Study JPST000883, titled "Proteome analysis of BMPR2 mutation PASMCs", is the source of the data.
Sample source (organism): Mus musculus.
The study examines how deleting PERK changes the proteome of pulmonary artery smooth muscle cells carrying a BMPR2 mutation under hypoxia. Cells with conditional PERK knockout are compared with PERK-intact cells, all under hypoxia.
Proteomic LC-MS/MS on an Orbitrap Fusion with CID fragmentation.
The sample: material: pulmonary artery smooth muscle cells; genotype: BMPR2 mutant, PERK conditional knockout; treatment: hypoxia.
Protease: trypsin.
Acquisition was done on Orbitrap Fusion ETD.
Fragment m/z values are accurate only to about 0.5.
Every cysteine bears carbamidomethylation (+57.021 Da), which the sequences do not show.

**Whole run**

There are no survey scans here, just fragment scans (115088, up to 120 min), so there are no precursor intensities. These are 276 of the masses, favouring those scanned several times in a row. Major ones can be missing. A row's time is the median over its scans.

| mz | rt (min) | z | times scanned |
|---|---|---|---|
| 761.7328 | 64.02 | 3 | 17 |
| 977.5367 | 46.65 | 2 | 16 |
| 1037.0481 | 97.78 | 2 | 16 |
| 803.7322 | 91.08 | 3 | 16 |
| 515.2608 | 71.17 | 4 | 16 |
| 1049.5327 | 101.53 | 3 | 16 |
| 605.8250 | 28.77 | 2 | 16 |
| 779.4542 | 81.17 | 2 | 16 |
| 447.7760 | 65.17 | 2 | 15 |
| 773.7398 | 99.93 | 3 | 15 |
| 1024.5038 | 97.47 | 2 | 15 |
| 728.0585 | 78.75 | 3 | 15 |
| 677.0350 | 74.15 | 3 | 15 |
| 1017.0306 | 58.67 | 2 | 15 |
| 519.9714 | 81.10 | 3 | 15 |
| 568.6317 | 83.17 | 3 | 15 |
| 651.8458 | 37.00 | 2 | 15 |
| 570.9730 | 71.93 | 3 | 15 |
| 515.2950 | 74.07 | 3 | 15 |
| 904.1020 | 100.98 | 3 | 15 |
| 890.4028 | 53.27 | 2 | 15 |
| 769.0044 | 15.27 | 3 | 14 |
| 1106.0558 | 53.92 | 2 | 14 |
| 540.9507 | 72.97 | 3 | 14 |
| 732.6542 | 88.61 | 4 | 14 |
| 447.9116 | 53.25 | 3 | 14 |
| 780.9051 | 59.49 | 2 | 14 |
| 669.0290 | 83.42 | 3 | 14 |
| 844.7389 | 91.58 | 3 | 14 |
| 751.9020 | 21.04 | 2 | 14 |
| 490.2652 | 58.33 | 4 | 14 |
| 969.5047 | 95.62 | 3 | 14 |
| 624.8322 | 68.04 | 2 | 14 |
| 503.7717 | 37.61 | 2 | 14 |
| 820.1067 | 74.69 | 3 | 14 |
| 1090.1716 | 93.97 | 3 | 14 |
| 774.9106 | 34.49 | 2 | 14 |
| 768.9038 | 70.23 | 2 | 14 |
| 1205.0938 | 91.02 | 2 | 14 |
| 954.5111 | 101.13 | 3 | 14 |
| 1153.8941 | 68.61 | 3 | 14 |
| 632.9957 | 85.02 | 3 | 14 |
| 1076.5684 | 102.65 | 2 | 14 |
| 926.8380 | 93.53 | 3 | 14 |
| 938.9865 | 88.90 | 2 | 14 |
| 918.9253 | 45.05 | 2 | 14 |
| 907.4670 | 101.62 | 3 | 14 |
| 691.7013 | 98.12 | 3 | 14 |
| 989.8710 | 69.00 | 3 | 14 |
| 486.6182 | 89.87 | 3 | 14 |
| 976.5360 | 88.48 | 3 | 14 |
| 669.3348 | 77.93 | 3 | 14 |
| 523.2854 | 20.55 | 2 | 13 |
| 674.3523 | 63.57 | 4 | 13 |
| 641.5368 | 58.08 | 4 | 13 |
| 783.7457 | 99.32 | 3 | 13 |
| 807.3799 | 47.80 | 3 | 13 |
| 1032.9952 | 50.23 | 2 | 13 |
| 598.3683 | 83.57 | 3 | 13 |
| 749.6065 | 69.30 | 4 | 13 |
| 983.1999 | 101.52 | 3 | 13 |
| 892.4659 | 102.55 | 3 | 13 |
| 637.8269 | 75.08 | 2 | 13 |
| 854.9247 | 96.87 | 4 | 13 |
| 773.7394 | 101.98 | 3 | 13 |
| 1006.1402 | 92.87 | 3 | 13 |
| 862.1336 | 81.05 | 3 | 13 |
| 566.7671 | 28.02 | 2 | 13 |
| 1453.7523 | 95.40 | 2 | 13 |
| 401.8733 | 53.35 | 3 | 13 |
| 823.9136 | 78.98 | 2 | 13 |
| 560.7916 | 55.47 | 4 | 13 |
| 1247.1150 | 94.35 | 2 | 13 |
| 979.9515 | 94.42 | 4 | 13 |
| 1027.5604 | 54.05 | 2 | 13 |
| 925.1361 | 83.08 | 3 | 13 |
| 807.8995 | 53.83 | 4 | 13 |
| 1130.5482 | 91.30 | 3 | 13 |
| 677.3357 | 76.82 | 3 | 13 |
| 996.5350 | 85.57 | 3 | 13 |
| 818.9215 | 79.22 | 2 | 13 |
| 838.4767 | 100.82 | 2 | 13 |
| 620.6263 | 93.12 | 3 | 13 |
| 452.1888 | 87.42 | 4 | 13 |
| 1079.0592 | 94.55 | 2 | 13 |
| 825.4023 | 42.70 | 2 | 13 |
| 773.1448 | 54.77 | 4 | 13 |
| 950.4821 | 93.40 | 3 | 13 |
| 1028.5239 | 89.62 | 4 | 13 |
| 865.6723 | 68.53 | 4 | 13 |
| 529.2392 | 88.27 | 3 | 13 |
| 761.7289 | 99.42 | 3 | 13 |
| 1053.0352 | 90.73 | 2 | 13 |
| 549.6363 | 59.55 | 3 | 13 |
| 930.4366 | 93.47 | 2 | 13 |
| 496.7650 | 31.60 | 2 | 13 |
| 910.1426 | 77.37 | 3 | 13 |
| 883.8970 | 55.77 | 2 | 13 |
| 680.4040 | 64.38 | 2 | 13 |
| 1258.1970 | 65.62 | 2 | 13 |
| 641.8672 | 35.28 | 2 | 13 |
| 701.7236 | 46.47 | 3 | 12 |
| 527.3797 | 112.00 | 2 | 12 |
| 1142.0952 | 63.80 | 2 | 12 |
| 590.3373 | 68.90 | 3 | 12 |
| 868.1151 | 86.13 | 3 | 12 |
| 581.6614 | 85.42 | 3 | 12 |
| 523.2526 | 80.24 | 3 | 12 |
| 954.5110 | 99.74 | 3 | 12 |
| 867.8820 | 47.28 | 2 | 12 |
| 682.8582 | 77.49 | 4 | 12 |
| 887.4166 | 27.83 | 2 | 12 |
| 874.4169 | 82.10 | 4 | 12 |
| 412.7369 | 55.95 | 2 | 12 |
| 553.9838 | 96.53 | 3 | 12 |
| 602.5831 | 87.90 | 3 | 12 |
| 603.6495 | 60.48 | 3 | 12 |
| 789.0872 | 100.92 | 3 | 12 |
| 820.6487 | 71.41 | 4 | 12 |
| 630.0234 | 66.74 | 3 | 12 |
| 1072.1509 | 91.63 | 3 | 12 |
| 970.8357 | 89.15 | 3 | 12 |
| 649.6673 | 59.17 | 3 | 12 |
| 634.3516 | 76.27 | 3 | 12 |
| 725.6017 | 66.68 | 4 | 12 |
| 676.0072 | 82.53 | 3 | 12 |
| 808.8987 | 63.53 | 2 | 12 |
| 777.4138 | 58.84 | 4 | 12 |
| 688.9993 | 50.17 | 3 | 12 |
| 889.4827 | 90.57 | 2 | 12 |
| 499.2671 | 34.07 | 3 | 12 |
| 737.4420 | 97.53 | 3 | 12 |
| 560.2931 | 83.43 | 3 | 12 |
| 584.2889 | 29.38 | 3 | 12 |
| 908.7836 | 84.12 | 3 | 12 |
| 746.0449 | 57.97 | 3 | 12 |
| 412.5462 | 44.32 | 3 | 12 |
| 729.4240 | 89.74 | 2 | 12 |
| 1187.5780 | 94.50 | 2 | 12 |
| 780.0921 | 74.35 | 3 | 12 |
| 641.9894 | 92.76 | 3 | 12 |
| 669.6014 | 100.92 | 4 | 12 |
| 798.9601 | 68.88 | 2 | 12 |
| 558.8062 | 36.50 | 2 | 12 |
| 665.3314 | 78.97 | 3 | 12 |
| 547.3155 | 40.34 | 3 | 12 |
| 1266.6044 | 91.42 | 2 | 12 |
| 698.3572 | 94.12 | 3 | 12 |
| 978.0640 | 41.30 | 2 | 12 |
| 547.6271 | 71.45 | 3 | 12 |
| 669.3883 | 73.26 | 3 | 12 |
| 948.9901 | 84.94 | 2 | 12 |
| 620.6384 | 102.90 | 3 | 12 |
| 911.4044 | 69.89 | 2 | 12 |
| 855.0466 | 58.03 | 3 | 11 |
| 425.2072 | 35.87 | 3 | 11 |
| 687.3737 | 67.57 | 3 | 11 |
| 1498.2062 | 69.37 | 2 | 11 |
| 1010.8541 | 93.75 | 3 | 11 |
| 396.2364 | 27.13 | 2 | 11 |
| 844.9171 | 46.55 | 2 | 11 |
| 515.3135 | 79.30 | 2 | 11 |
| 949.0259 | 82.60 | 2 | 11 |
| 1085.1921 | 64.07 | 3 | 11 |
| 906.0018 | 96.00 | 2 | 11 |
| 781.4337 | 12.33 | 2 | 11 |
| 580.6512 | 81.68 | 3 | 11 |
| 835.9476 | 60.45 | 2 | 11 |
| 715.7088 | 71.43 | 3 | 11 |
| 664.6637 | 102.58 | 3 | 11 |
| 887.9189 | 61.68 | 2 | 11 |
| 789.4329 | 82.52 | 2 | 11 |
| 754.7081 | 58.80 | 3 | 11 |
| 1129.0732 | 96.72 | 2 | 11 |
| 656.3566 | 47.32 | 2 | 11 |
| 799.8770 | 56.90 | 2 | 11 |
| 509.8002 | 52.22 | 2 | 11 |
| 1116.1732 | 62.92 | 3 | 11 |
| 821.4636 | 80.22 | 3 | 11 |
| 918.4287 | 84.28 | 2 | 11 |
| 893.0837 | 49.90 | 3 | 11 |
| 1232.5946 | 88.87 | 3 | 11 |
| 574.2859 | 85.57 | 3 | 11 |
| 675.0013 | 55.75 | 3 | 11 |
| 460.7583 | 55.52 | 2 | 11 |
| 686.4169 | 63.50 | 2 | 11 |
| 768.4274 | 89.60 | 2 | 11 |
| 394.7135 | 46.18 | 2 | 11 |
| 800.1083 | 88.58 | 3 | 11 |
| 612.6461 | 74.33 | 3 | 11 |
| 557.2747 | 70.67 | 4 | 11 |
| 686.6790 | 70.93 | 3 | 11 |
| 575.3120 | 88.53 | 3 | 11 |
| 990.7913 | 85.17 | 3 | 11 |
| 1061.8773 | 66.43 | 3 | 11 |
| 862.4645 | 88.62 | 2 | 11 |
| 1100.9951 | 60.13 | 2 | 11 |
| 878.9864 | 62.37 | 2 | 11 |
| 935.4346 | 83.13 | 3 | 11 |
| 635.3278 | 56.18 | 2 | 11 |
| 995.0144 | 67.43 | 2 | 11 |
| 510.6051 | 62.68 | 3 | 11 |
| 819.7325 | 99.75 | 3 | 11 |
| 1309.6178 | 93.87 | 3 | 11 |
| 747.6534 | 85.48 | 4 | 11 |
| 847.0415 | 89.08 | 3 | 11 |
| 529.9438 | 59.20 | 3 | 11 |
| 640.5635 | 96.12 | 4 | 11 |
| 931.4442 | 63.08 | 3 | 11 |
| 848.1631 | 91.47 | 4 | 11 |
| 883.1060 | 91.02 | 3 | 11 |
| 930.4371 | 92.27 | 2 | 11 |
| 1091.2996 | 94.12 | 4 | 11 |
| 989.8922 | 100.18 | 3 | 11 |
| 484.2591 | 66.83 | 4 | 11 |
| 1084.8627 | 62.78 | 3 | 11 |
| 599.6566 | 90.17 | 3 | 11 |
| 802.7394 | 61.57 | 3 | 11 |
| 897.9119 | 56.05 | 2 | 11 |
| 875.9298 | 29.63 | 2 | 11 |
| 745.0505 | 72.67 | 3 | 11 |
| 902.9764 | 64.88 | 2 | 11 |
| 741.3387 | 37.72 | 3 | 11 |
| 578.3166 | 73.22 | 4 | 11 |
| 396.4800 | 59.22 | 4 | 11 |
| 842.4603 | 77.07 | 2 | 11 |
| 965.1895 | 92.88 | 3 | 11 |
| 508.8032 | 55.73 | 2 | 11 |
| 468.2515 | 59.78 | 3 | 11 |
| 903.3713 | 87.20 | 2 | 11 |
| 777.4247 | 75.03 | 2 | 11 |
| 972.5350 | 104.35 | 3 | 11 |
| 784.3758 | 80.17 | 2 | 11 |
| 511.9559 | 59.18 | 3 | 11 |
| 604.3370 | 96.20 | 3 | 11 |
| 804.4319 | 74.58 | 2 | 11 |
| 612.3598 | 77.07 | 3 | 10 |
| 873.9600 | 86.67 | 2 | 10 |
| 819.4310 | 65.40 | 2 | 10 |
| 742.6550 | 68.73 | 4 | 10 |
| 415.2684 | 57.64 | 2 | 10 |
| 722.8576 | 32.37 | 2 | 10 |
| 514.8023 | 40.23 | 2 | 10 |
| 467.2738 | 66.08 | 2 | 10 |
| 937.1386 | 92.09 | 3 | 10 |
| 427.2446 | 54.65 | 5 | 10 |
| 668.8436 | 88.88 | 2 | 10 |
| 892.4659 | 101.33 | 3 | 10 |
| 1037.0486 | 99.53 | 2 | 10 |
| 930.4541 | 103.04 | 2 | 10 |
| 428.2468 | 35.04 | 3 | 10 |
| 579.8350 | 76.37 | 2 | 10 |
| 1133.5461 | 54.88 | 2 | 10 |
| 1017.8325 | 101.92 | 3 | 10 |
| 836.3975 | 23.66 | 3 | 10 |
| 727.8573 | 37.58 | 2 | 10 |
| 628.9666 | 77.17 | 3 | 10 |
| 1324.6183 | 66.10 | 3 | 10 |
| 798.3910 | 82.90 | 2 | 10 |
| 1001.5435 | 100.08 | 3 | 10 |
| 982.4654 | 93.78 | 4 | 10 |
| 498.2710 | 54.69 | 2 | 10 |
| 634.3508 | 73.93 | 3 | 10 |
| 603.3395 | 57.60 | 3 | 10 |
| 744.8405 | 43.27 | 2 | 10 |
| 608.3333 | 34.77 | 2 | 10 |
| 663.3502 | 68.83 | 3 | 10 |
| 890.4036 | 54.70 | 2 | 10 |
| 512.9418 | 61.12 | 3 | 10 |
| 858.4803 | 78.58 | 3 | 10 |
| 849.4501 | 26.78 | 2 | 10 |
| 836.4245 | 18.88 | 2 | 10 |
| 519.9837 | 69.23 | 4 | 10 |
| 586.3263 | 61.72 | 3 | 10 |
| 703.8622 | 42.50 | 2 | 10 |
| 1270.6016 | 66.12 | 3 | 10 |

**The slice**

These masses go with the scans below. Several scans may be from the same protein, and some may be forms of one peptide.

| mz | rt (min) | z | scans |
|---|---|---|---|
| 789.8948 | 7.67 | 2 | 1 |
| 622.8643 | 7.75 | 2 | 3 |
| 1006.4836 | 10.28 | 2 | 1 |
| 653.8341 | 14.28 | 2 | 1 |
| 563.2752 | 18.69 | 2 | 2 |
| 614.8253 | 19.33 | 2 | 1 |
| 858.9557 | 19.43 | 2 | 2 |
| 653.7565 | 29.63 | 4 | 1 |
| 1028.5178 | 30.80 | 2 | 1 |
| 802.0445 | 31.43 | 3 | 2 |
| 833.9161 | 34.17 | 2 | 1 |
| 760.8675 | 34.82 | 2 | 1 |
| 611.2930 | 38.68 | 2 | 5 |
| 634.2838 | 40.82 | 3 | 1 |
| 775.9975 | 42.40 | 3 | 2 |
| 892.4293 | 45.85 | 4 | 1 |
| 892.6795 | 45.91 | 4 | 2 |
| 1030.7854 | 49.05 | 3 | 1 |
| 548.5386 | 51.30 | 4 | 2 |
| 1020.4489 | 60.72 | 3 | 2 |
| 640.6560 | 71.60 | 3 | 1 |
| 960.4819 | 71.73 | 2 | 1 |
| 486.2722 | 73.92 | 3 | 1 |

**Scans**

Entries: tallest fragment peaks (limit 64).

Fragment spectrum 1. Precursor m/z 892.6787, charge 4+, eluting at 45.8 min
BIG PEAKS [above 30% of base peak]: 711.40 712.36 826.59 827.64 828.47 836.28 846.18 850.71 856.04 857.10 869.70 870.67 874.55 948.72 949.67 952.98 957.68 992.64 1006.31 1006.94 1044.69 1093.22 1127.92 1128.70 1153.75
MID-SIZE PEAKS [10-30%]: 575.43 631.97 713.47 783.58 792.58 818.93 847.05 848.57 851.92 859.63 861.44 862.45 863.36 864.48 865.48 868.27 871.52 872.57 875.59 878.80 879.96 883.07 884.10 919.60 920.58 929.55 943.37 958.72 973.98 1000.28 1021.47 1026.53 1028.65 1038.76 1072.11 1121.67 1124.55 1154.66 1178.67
Possible peptides: {"SVSYNPQHVHIYSASWGPDDDGKTVDGPAPLTR with an M+1 precursor": 0.55, "SVSYN[Deamidated]PQHVHIYSASWGPDDDGKTVDGPAPLTR": 0.05}
The extra dalton could be deamidation or an isotope peak.
Peak annotations (top candidate):
b10++: 575.43
b11++: 631.97
y7: 711.40
y7 13C: 712.36
b14++: 792.58
y8: 826.59
y16++: 827.64
y17++: 856.04
b26+++: 952.98
b17++: 957.68
y19++: 992.64
b18++ or y28+++: 1006.31
y10: 1026.53
y31+++: 1127.92
b21++: 1178.67

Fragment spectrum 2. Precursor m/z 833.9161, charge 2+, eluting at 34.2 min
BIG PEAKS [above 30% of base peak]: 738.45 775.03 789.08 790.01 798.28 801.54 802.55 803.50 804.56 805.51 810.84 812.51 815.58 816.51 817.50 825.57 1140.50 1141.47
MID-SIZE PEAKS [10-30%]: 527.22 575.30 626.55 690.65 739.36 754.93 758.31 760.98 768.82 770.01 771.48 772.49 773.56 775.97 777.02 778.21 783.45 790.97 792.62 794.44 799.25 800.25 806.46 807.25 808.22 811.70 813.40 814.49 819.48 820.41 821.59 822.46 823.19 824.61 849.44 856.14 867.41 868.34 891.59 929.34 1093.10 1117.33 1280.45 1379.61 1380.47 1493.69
Possible peptides: {"LRQEGSEEGMYVLR": 0.99}
Peak annotations:
b4: 527.22
y6: 738.45
b7: 800.25
y7-H2O: 849.44
y7: 867.41
b8: 929.34
b10: 1117.33
y10: 1140.50
y10 13C: 1141.47
b11: 1280.45
b12: 1379.61
b12 13C: 1380.47

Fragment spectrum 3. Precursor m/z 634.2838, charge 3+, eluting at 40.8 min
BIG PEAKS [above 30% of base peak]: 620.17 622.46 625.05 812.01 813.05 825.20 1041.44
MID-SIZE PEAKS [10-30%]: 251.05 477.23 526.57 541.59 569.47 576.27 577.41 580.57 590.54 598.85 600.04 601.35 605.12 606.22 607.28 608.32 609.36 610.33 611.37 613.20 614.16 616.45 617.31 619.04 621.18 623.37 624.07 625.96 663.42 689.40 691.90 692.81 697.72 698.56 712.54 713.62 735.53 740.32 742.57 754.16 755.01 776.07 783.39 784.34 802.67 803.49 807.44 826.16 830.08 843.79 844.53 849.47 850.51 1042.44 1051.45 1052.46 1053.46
Possible peptides: {"DYDLSHAQSTYFNDPK": 0.90}
Peak annotations:
a2: 251.05
b5-H2O: 576.27
y5: 620.17
y5 13C: 621.18
y12++: 697.72
y6: 783.39
y14++: 812.01

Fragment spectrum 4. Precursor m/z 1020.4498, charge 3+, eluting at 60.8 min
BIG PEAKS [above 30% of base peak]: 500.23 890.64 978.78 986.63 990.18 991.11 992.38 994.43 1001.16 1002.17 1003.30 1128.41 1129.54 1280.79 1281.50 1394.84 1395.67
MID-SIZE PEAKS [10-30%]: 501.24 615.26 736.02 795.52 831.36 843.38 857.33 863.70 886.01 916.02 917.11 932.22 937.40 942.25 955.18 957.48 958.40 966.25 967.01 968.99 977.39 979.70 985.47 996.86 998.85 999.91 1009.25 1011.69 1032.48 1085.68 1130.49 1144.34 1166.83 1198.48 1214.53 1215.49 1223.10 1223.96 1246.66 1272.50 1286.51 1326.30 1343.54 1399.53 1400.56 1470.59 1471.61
Possible peptides: {"THPDLMQNYDALASCDVNGNDLDPMPR": 0.99}
Peak annotations:
y4: 500.23
y4 13C: 501.24
y5: 615.26
b13++: 736.02
y14++: 795.52
y7: 843.38
b16++: 917.11
b8: 937.40
y8: 957.48
b17++: 966.25
y10: 1128.41
y10 13C: 1129.54
b21++: 1166.83
b10-NH3: 1198.48
b22++: 1223.10
b23++: 1280.79
b11: 1286.51
b25++: 1394.84
b12: 1399.53
b12 13C: 1400.56
b13: 1470.59

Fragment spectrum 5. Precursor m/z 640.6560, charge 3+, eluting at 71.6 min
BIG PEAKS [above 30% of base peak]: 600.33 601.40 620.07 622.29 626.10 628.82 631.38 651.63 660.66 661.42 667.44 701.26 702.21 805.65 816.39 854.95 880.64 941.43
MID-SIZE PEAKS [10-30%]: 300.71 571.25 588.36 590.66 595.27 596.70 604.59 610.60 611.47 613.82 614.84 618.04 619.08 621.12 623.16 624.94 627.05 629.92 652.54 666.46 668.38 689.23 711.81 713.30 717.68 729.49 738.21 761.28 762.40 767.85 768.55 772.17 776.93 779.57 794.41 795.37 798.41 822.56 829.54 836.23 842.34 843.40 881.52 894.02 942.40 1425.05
Possible peptides: {"AAGDWVLEVYDTPSQLR": 0.90}
Peak annotations:
y5++ or b6++: 300.71
y10-H2O++: 595.27
y5: 600.33
y5 13C: 601.40
y10++: 604.59
b11++: 610.60
y11++ or b12++: 660.66
y6: 701.26
b7: 713.30
y13-H2O++: 794.41
y7-H2O: 798.41
y7: 816.39
b8: 842.34
b9: 941.43
b9 13C: 942.40

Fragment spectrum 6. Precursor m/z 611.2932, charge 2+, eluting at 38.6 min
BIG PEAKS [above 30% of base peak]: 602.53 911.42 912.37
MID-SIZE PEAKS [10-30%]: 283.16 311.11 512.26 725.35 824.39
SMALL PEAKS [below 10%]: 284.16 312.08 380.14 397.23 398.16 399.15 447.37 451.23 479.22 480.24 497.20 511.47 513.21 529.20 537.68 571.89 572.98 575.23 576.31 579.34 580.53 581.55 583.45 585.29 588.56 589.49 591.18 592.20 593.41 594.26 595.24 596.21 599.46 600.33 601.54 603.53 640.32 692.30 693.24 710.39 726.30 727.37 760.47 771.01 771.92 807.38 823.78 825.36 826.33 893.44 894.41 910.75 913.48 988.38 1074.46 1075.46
Possible peptides: {"FYSVNVDYSK": 0.99}
Peak annotations:
a2: 283.16
b2: 311.11
y3: 397.23
b3: 398.16
b3 13C: 399.15
b4-H2O: 479.22
y4: 512.26
y4 13C: 513.21
y9++: 537.68
prec-H2O++: 602.53
b6-H2O: 692.30
b6-NH3: 693.24
b6: 710.39
y6: 725.35
y6 13C: 726.30
y7: 824.39
y8-H2O: 893.44
y8: 911.42
y8 13C: 912.37
y9: 1074.46
b9: 1075.46

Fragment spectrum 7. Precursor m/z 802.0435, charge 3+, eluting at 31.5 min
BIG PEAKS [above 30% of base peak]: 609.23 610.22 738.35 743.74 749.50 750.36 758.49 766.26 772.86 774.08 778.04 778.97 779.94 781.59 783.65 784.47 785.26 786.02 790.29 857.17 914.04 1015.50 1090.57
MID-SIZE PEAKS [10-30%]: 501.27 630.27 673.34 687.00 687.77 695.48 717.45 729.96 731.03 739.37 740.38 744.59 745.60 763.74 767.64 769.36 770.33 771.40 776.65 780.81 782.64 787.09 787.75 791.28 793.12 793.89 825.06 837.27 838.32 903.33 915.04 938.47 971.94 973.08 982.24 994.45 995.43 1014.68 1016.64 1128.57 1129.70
Possible peptides: {"ASGCSDNPNHHVNYLEHVVVR": 0.90}
Peak annotations:
y5: 609.23
y6: 738.35
y6 13C: 739.37
y19+++: 749.50
y14++: 857.17
b9: 903.33
y15++: 914.04
y8: 1014.68
y17++: 1015.50
y9: 1128.57

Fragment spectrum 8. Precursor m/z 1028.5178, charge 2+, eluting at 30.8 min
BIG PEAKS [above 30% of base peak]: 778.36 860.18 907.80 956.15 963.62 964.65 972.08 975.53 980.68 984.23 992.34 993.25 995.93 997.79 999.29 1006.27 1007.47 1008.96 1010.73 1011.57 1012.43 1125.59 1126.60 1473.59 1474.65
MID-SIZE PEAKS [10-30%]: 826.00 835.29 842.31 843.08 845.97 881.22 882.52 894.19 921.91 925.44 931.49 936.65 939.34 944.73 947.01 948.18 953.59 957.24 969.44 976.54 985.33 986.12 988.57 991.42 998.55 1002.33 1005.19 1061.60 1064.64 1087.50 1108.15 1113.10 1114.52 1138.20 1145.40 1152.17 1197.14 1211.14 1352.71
Possible peptides: {"KNNPEPWNKLGPNEQYK": 0.90}
Peak annotations:
y6: 778.36
y7: 835.29
y8-NH3: 931.49
y16++: 964.65
y12: 1473.59

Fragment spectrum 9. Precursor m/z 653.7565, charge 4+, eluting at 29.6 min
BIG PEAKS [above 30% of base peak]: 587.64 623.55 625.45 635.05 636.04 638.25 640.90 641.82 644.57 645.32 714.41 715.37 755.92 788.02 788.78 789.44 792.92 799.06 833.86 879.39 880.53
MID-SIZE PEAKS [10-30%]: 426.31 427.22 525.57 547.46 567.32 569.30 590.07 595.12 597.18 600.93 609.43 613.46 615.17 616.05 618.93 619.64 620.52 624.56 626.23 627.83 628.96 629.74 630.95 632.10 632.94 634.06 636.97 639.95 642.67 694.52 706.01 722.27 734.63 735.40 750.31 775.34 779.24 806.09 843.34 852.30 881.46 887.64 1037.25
Possible peptides: {"CSVTCEDGQFFNGHDCQPCHR with an M+1 precursor": 0.85}
Peak annotations:
y4: 569.30
y14+++: 587.64
y10++: 640.90
y11++: 714.41
y18+++: 755.92
y12++: 788.02
b7: 852.30
y14++: 880.53
b9: 1037.25

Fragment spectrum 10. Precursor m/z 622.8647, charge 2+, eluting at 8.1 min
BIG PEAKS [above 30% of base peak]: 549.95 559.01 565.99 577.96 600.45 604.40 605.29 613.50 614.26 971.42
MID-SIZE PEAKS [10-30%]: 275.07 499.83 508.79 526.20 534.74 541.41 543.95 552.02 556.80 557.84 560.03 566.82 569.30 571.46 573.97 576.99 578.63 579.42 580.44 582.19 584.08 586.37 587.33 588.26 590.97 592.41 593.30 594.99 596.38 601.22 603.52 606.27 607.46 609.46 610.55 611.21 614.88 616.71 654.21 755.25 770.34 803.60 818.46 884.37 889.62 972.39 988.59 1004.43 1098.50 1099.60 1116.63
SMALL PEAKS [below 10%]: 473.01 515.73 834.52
Possible peptides: {"KQVATIEKEAK": 0.99}
Peak annotations:
b10++ or y10-H2O++: 549.95
y10++: 559.01
y5-H2O: 586.37
y5: 604.40
prec-H2O++: 614.26
b7: 770.34
y7: 818.46
y8: 889.62
y9: 988.59
y10: 1116.63

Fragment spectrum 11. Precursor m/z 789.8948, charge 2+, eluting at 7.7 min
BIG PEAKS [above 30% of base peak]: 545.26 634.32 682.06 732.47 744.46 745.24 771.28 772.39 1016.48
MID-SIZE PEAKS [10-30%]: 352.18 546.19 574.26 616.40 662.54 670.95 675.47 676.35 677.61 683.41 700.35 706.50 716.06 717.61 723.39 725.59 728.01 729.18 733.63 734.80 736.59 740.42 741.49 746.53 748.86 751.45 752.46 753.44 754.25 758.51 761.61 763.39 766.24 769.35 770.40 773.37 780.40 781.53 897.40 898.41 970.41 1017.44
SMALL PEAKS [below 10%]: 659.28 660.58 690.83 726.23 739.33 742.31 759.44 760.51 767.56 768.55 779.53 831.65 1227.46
Possible peptides: {"THIQECKHPSVSR": 0.99}
Peak annotations:
b3: 352.18
y5: 545.26
y5 13C: 546.19
y11++: 670.95
y6: 682.06
y12++: 739.33
b6: 769.35
b7: 897.40
b7 13C: 898.41
y8: 970.41
b8-H2O: 1016.48
y10: 1227.46

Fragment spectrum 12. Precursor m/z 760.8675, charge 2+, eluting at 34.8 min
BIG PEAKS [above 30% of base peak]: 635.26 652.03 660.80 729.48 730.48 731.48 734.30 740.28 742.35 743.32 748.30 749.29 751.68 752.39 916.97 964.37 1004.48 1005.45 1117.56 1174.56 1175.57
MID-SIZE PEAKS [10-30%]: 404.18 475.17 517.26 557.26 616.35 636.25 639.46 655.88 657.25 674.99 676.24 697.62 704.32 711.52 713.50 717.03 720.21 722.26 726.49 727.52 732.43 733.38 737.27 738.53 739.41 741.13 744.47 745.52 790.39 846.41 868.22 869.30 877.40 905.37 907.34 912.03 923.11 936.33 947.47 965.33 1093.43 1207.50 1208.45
Possible peptides: {"VTLNESELCAGAEK": 0.99}
Peak annotations:
y4: 404.18
y5: 475.17
b5: 557.26
a6: 616.35
y6: 635.26
y6 13C: 636.25
y12++: 660.80
y13++: 711.52
y7: 748.30
prec-H2O++: 751.68
b8-NH3: 869.30
y8: 877.40
y9: 964.37
y9 13C: 965.33
y10: 1093.43
b10: 1117.56
b11: 1174.56
b11 13C: 1175.57
y11: 1207.50
y11 13C: 1208.45

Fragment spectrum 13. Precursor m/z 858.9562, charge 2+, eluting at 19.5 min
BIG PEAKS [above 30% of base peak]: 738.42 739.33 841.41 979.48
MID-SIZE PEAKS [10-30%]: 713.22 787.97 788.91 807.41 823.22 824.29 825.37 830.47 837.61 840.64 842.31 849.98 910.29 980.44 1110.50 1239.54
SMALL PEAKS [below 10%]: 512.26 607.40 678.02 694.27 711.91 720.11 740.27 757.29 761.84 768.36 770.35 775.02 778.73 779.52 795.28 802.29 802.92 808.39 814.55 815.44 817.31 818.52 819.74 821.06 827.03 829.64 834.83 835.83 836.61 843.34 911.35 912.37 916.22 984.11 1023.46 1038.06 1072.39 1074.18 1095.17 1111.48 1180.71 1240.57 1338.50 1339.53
Possible peptides: {"LKHVESIGDPEHISR": 0.99}
Peak annotations:
y4: 512.26
b5: 607.40
b6: 694.27
y6: 738.42
y6 13C: 739.33
b7: 807.41
b7 13C: 808.39
prec-H2O++: 849.98
y8: 910.29
y8 13C: 911.35
b9: 979.48
b9 13C: 980.44
y9: 1023.46
y10: 1110.50
y10 13C: 1111.48
y11: 1239.54
y11 13C: 1240.57

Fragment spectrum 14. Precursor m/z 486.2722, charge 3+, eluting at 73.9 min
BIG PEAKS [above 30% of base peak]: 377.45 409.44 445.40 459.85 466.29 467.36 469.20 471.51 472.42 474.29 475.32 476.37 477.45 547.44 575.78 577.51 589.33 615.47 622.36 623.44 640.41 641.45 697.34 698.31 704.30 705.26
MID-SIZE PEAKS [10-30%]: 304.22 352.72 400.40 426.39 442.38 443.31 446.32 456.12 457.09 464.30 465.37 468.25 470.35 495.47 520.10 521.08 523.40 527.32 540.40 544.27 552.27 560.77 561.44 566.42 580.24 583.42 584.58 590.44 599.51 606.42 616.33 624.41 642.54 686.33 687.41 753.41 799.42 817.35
Possible peptides: {"NIVVTILDDGIER": 0.99}
Peak annotations:
y2: 304.22
y6++: 352.72
b7++: 377.45
y7++: 409.44
y4: 474.29
b5: 527.32
b11++: 577.51
y5: 589.33
y5 13C: 590.44
y11++: 615.47
b6: 640.41
y6: 704.30
y6 13C: 705.26
b7: 753.41
y7: 817.35

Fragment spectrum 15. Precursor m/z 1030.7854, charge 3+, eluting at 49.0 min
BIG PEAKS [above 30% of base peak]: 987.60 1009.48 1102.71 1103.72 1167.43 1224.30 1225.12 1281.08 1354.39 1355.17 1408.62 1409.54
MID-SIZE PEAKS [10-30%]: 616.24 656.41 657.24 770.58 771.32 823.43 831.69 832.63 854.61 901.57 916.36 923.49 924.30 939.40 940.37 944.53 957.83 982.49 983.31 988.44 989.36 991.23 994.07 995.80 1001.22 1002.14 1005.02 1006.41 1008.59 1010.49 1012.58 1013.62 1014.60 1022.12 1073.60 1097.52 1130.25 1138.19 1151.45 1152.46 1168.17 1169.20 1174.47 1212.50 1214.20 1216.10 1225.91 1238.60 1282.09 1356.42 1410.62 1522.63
Possible peptides: {"YGYFLNEETSSCVTQCPDGSYEDIKK": 0.90}
Peak annotations:
y11++: 656.41
y13++: 771.32
y8: 939.40
y8 13C: 940.37
y17++: 987.60
y19++: 1102.71
y10: 1151.45
y20++: 1167.43
y21++: 1224.30
y23++: 1354.39
b24++: 1408.62

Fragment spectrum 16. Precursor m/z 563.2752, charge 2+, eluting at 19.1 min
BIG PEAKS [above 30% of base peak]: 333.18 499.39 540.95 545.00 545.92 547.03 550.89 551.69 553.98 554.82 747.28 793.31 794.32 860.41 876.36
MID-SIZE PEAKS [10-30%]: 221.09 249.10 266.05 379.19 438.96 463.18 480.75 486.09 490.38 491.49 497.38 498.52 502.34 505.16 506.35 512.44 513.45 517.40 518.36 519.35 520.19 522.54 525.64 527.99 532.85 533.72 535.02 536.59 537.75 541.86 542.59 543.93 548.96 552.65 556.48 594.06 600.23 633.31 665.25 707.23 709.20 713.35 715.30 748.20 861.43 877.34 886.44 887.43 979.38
Possible peptides: {"AGHLNANDWK": 0.99}
Peak annotations:
b3: 266.05
y2: 333.18
b4: 379.19
y8++: 499.39
y9++: 527.99
prec-H2O++: 553.98
y5: 633.31
y6: 747.28
y6 13C: 748.20
b8: 793.31
b8 13C: 794.32
y7: 860.41
y7 13C: 861.43
b9: 979.38

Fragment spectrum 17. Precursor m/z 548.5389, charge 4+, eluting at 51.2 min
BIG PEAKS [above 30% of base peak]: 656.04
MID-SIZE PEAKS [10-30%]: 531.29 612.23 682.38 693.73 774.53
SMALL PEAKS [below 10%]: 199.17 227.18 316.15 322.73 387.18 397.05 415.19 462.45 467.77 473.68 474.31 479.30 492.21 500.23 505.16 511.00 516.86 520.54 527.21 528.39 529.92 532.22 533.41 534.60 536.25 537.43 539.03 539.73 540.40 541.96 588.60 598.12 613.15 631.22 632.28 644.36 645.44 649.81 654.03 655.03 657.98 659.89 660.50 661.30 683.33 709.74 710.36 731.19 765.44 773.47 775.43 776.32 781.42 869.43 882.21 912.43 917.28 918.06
Possible peptides: {"[Acetyl]-RCTGQAGPQLRALAGPGWPR": 0.65}
Peak annotations:
b1: 199.17
b7++: 387.18
y5: 612.23
y5 13C: 613.15
b5: 645.44
b7: 773.47

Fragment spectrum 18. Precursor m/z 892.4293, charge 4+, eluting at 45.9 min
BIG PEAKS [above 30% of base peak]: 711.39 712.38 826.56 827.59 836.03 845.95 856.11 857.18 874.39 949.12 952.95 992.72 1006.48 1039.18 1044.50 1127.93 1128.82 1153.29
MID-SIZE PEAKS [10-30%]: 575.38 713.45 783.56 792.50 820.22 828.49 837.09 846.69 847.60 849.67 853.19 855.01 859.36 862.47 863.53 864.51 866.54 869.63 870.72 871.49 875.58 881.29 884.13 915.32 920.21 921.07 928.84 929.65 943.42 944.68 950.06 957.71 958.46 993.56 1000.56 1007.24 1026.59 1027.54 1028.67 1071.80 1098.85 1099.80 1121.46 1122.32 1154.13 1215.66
Possible peptides: {"SVSYNPQHVHIYSASWGPDDDGKTVDGPAPLTR": 0.99}
Peak annotations:
b10++: 575.38
y7: 711.39
y7 13C: 712.38
b14++: 792.50
y8: 826.56
y16++: 827.59
b15++: 836.03
y17++: 856.11
y18++: 949.12
b26+++: 952.95
b17++: 957.71
y19++: 992.72
y10: 1026.59
y10 13C: 1027.54
y29+++: 1044.50
y21++: 1071.80
y31+++: 1127.93
y22++: 1153.29

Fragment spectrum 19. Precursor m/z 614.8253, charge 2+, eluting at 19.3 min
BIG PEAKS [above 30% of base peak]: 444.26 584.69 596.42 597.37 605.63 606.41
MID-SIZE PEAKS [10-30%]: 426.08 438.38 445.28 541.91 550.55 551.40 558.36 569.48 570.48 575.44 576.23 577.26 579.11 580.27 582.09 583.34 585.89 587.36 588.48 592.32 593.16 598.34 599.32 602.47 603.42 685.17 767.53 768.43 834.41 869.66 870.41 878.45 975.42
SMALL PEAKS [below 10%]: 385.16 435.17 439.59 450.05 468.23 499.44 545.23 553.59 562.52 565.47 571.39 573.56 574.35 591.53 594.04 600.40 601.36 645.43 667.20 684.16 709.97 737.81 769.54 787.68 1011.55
Possible peptides: {"IRDLGEGHFGK": 0.90}
Peak annotations:
b3: 385.16
y5: 545.23
y10++: 558.36
prec-H2O++: 605.63
b6-NH3: 667.20
b8: 878.45

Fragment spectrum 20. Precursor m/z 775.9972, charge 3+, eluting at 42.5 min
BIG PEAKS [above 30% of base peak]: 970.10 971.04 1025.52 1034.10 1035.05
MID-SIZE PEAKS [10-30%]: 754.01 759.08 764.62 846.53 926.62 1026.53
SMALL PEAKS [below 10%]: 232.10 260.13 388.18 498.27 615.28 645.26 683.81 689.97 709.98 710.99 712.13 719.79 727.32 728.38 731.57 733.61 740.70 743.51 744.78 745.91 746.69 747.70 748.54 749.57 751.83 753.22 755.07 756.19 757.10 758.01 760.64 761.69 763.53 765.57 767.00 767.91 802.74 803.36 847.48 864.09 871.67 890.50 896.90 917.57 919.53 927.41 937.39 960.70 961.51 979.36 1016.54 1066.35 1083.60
Possible peptides: {"CVQSCSVSYYLDHSSEGGYK": 0.99}
Peak annotations:
a2: 232.10
b2: 260.13
b3: 388.18
y12++: 709.98
y7: 727.32
y7 13C: 728.38
y13-NH3++ or y13-H2O++: 744.78
y13++: 753.22
y15++: 846.53
y16++: 926.62
y17++: 970.10
y9: 979.36
y18++: 1034.10
y19++: 1083.60

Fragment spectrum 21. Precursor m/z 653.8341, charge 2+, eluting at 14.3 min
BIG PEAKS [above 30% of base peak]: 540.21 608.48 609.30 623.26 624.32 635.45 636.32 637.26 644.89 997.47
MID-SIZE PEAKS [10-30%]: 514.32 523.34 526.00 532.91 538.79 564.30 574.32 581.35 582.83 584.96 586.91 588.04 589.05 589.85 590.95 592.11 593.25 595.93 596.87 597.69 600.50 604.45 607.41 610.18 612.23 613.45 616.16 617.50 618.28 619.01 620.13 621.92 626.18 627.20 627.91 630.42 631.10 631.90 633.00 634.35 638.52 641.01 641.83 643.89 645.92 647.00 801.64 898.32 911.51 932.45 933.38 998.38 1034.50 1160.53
Possible peptides: {"AAPRPSASCVYK": 0.30, "KEATGSQKSQDK": 0.20}
More than one peptide fits the precursor and some of the fragments.
Peak annotations (top candidate):
b7-NH3: 634.35
prec-H2O++: 644.89
b9: 898.32
y8: 911.51
b10: 997.47
b10 13C: 998.38
b11: 1160.53

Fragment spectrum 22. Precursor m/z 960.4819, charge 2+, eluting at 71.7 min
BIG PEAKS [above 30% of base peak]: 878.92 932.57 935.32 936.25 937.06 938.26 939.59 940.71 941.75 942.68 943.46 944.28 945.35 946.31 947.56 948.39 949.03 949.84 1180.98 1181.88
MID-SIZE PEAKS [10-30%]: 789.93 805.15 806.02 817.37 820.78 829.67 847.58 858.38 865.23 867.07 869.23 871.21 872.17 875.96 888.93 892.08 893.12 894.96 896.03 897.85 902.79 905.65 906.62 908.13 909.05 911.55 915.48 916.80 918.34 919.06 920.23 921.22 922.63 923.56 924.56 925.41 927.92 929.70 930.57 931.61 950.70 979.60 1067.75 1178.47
Possible peptides: {"AAGDWVLEVYDTPSQLR": 0.60}
Peak annotations:
y8: 979.60

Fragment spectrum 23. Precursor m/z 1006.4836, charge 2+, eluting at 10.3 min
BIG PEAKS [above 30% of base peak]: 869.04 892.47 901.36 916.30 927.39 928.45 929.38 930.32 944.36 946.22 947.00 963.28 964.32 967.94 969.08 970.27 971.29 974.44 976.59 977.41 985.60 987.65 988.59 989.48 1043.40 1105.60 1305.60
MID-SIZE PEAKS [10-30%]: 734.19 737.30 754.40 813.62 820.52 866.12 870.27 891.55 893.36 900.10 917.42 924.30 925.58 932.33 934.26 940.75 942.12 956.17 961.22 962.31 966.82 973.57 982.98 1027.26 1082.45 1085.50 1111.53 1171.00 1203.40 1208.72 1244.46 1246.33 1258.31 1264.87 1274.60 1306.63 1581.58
Possible peptides: {"ICVSSCPPGHYHADKKR": 0.90}
Peak annotations:
y6: 754.40
y14++: 820.52
b8: 901.36
y9: 1111.53
y10: 1208.72
y11: 1305.60
y11 13C: 1306.63
b14: 1581.58

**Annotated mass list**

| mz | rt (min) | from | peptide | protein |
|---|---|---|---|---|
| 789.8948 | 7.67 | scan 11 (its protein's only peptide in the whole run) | THIQECKHPSVSR | Mcoln1 (rests on one peptide) |
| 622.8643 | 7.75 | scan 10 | KQVATIEKEAK | Taok3 |
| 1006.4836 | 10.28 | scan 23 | ICVSSCPPGHYHADKKR | Pcsk5 |
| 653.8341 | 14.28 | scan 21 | AAPRPSASCVYK (only a guess) | - |
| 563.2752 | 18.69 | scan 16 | AGHLNANDWK | Pcsk5 |
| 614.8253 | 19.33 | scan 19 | IRDLGEGHFGK | Jak1 (or a close relative) |
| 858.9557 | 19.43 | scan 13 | LKHVESIGDPEHISR | Lrpap1 |
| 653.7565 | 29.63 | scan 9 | CSVTCEDGQFFNGHDCQPCHR with an M+1 precursor | Pcsk5 |
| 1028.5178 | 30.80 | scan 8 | KNNPEPWNKLGPNEQYK | Ndufa4 |
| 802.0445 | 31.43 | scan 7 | ASGCSDNPNHHVNYLEHVVVR | Pcsk5 |
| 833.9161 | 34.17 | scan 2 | LRQEGSEEGMYVLR | Jak1 |
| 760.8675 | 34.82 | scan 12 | VTLNESELCAGAEK | Hgf |
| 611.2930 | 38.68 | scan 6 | FYSVNVDYSK | Ndufa4 |
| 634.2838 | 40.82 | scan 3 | DYDLSHAQSTYFNDPK | Pcsk5 |
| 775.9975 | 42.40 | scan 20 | CVQSCSVSYYLDHSSEGGYK | Pcsk5 |
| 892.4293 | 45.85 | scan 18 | SVSYNPQHVHIYSASWGPDDDGKTVDGPAPLTR | Pcsk5 |
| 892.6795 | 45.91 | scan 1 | SVSYNPQHVHIYSASWGPDDDGKTVDGPAPLTR with an M+1 precursor (uncertain) | Pcsk5, if the peptide is right |
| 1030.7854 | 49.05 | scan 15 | YGYFLNEETSSCVTQCPDGSYEDIKK | Pcsk5 |
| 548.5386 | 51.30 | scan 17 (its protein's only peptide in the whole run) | [Acetyl]-RCTGQAGPQLRALAGPGWPR (uncertain) | Uncharacterized protein (Q9D5G1), if the peptide is right (rests on one peptide) |
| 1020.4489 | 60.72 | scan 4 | THPDLMQNYDALASCDVNGNDLDPMPR | Pcsk5 |
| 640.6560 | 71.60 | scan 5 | AAGDWVLEVYDTPSQLR | Pcsk5 |
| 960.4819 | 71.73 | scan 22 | AAGDWVLEVYDTPSQLR (uncertain) | Pcsk5, if the peptide is right |
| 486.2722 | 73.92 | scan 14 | NIVVTILDDGIER | Pcsk5 |

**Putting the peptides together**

- Scans 2 and 19: 2 peptides of Tyrosine-protein kinase JAK1 (Jak1, P52332). These scans cover residues 453-466 and 877-887 of its 1153 residues. 1 of the peptides could also come from a close relative.
- Scans 3, 4, 5, 7, 9, 14, 15, 16, 18, 20 and 23: 11 peptides of Proprotein convertase subtilisin/kexin type 5 (Pcsk5, Q04592). These scans cover residues 117-132, 166-205, 259-291, 423-432, 493-513, 566-582, 671-687, 711-736, 769-789 and 816-835 of its 1877 residues. Scans 1 and 22 may belong here too.
- Scans 6 and 8: 2 peptides of Cytochrome c oxidase subunit NDUFA4 (Ndufa4, Q62425). These scans cover residues 48-74 of its 82 residues.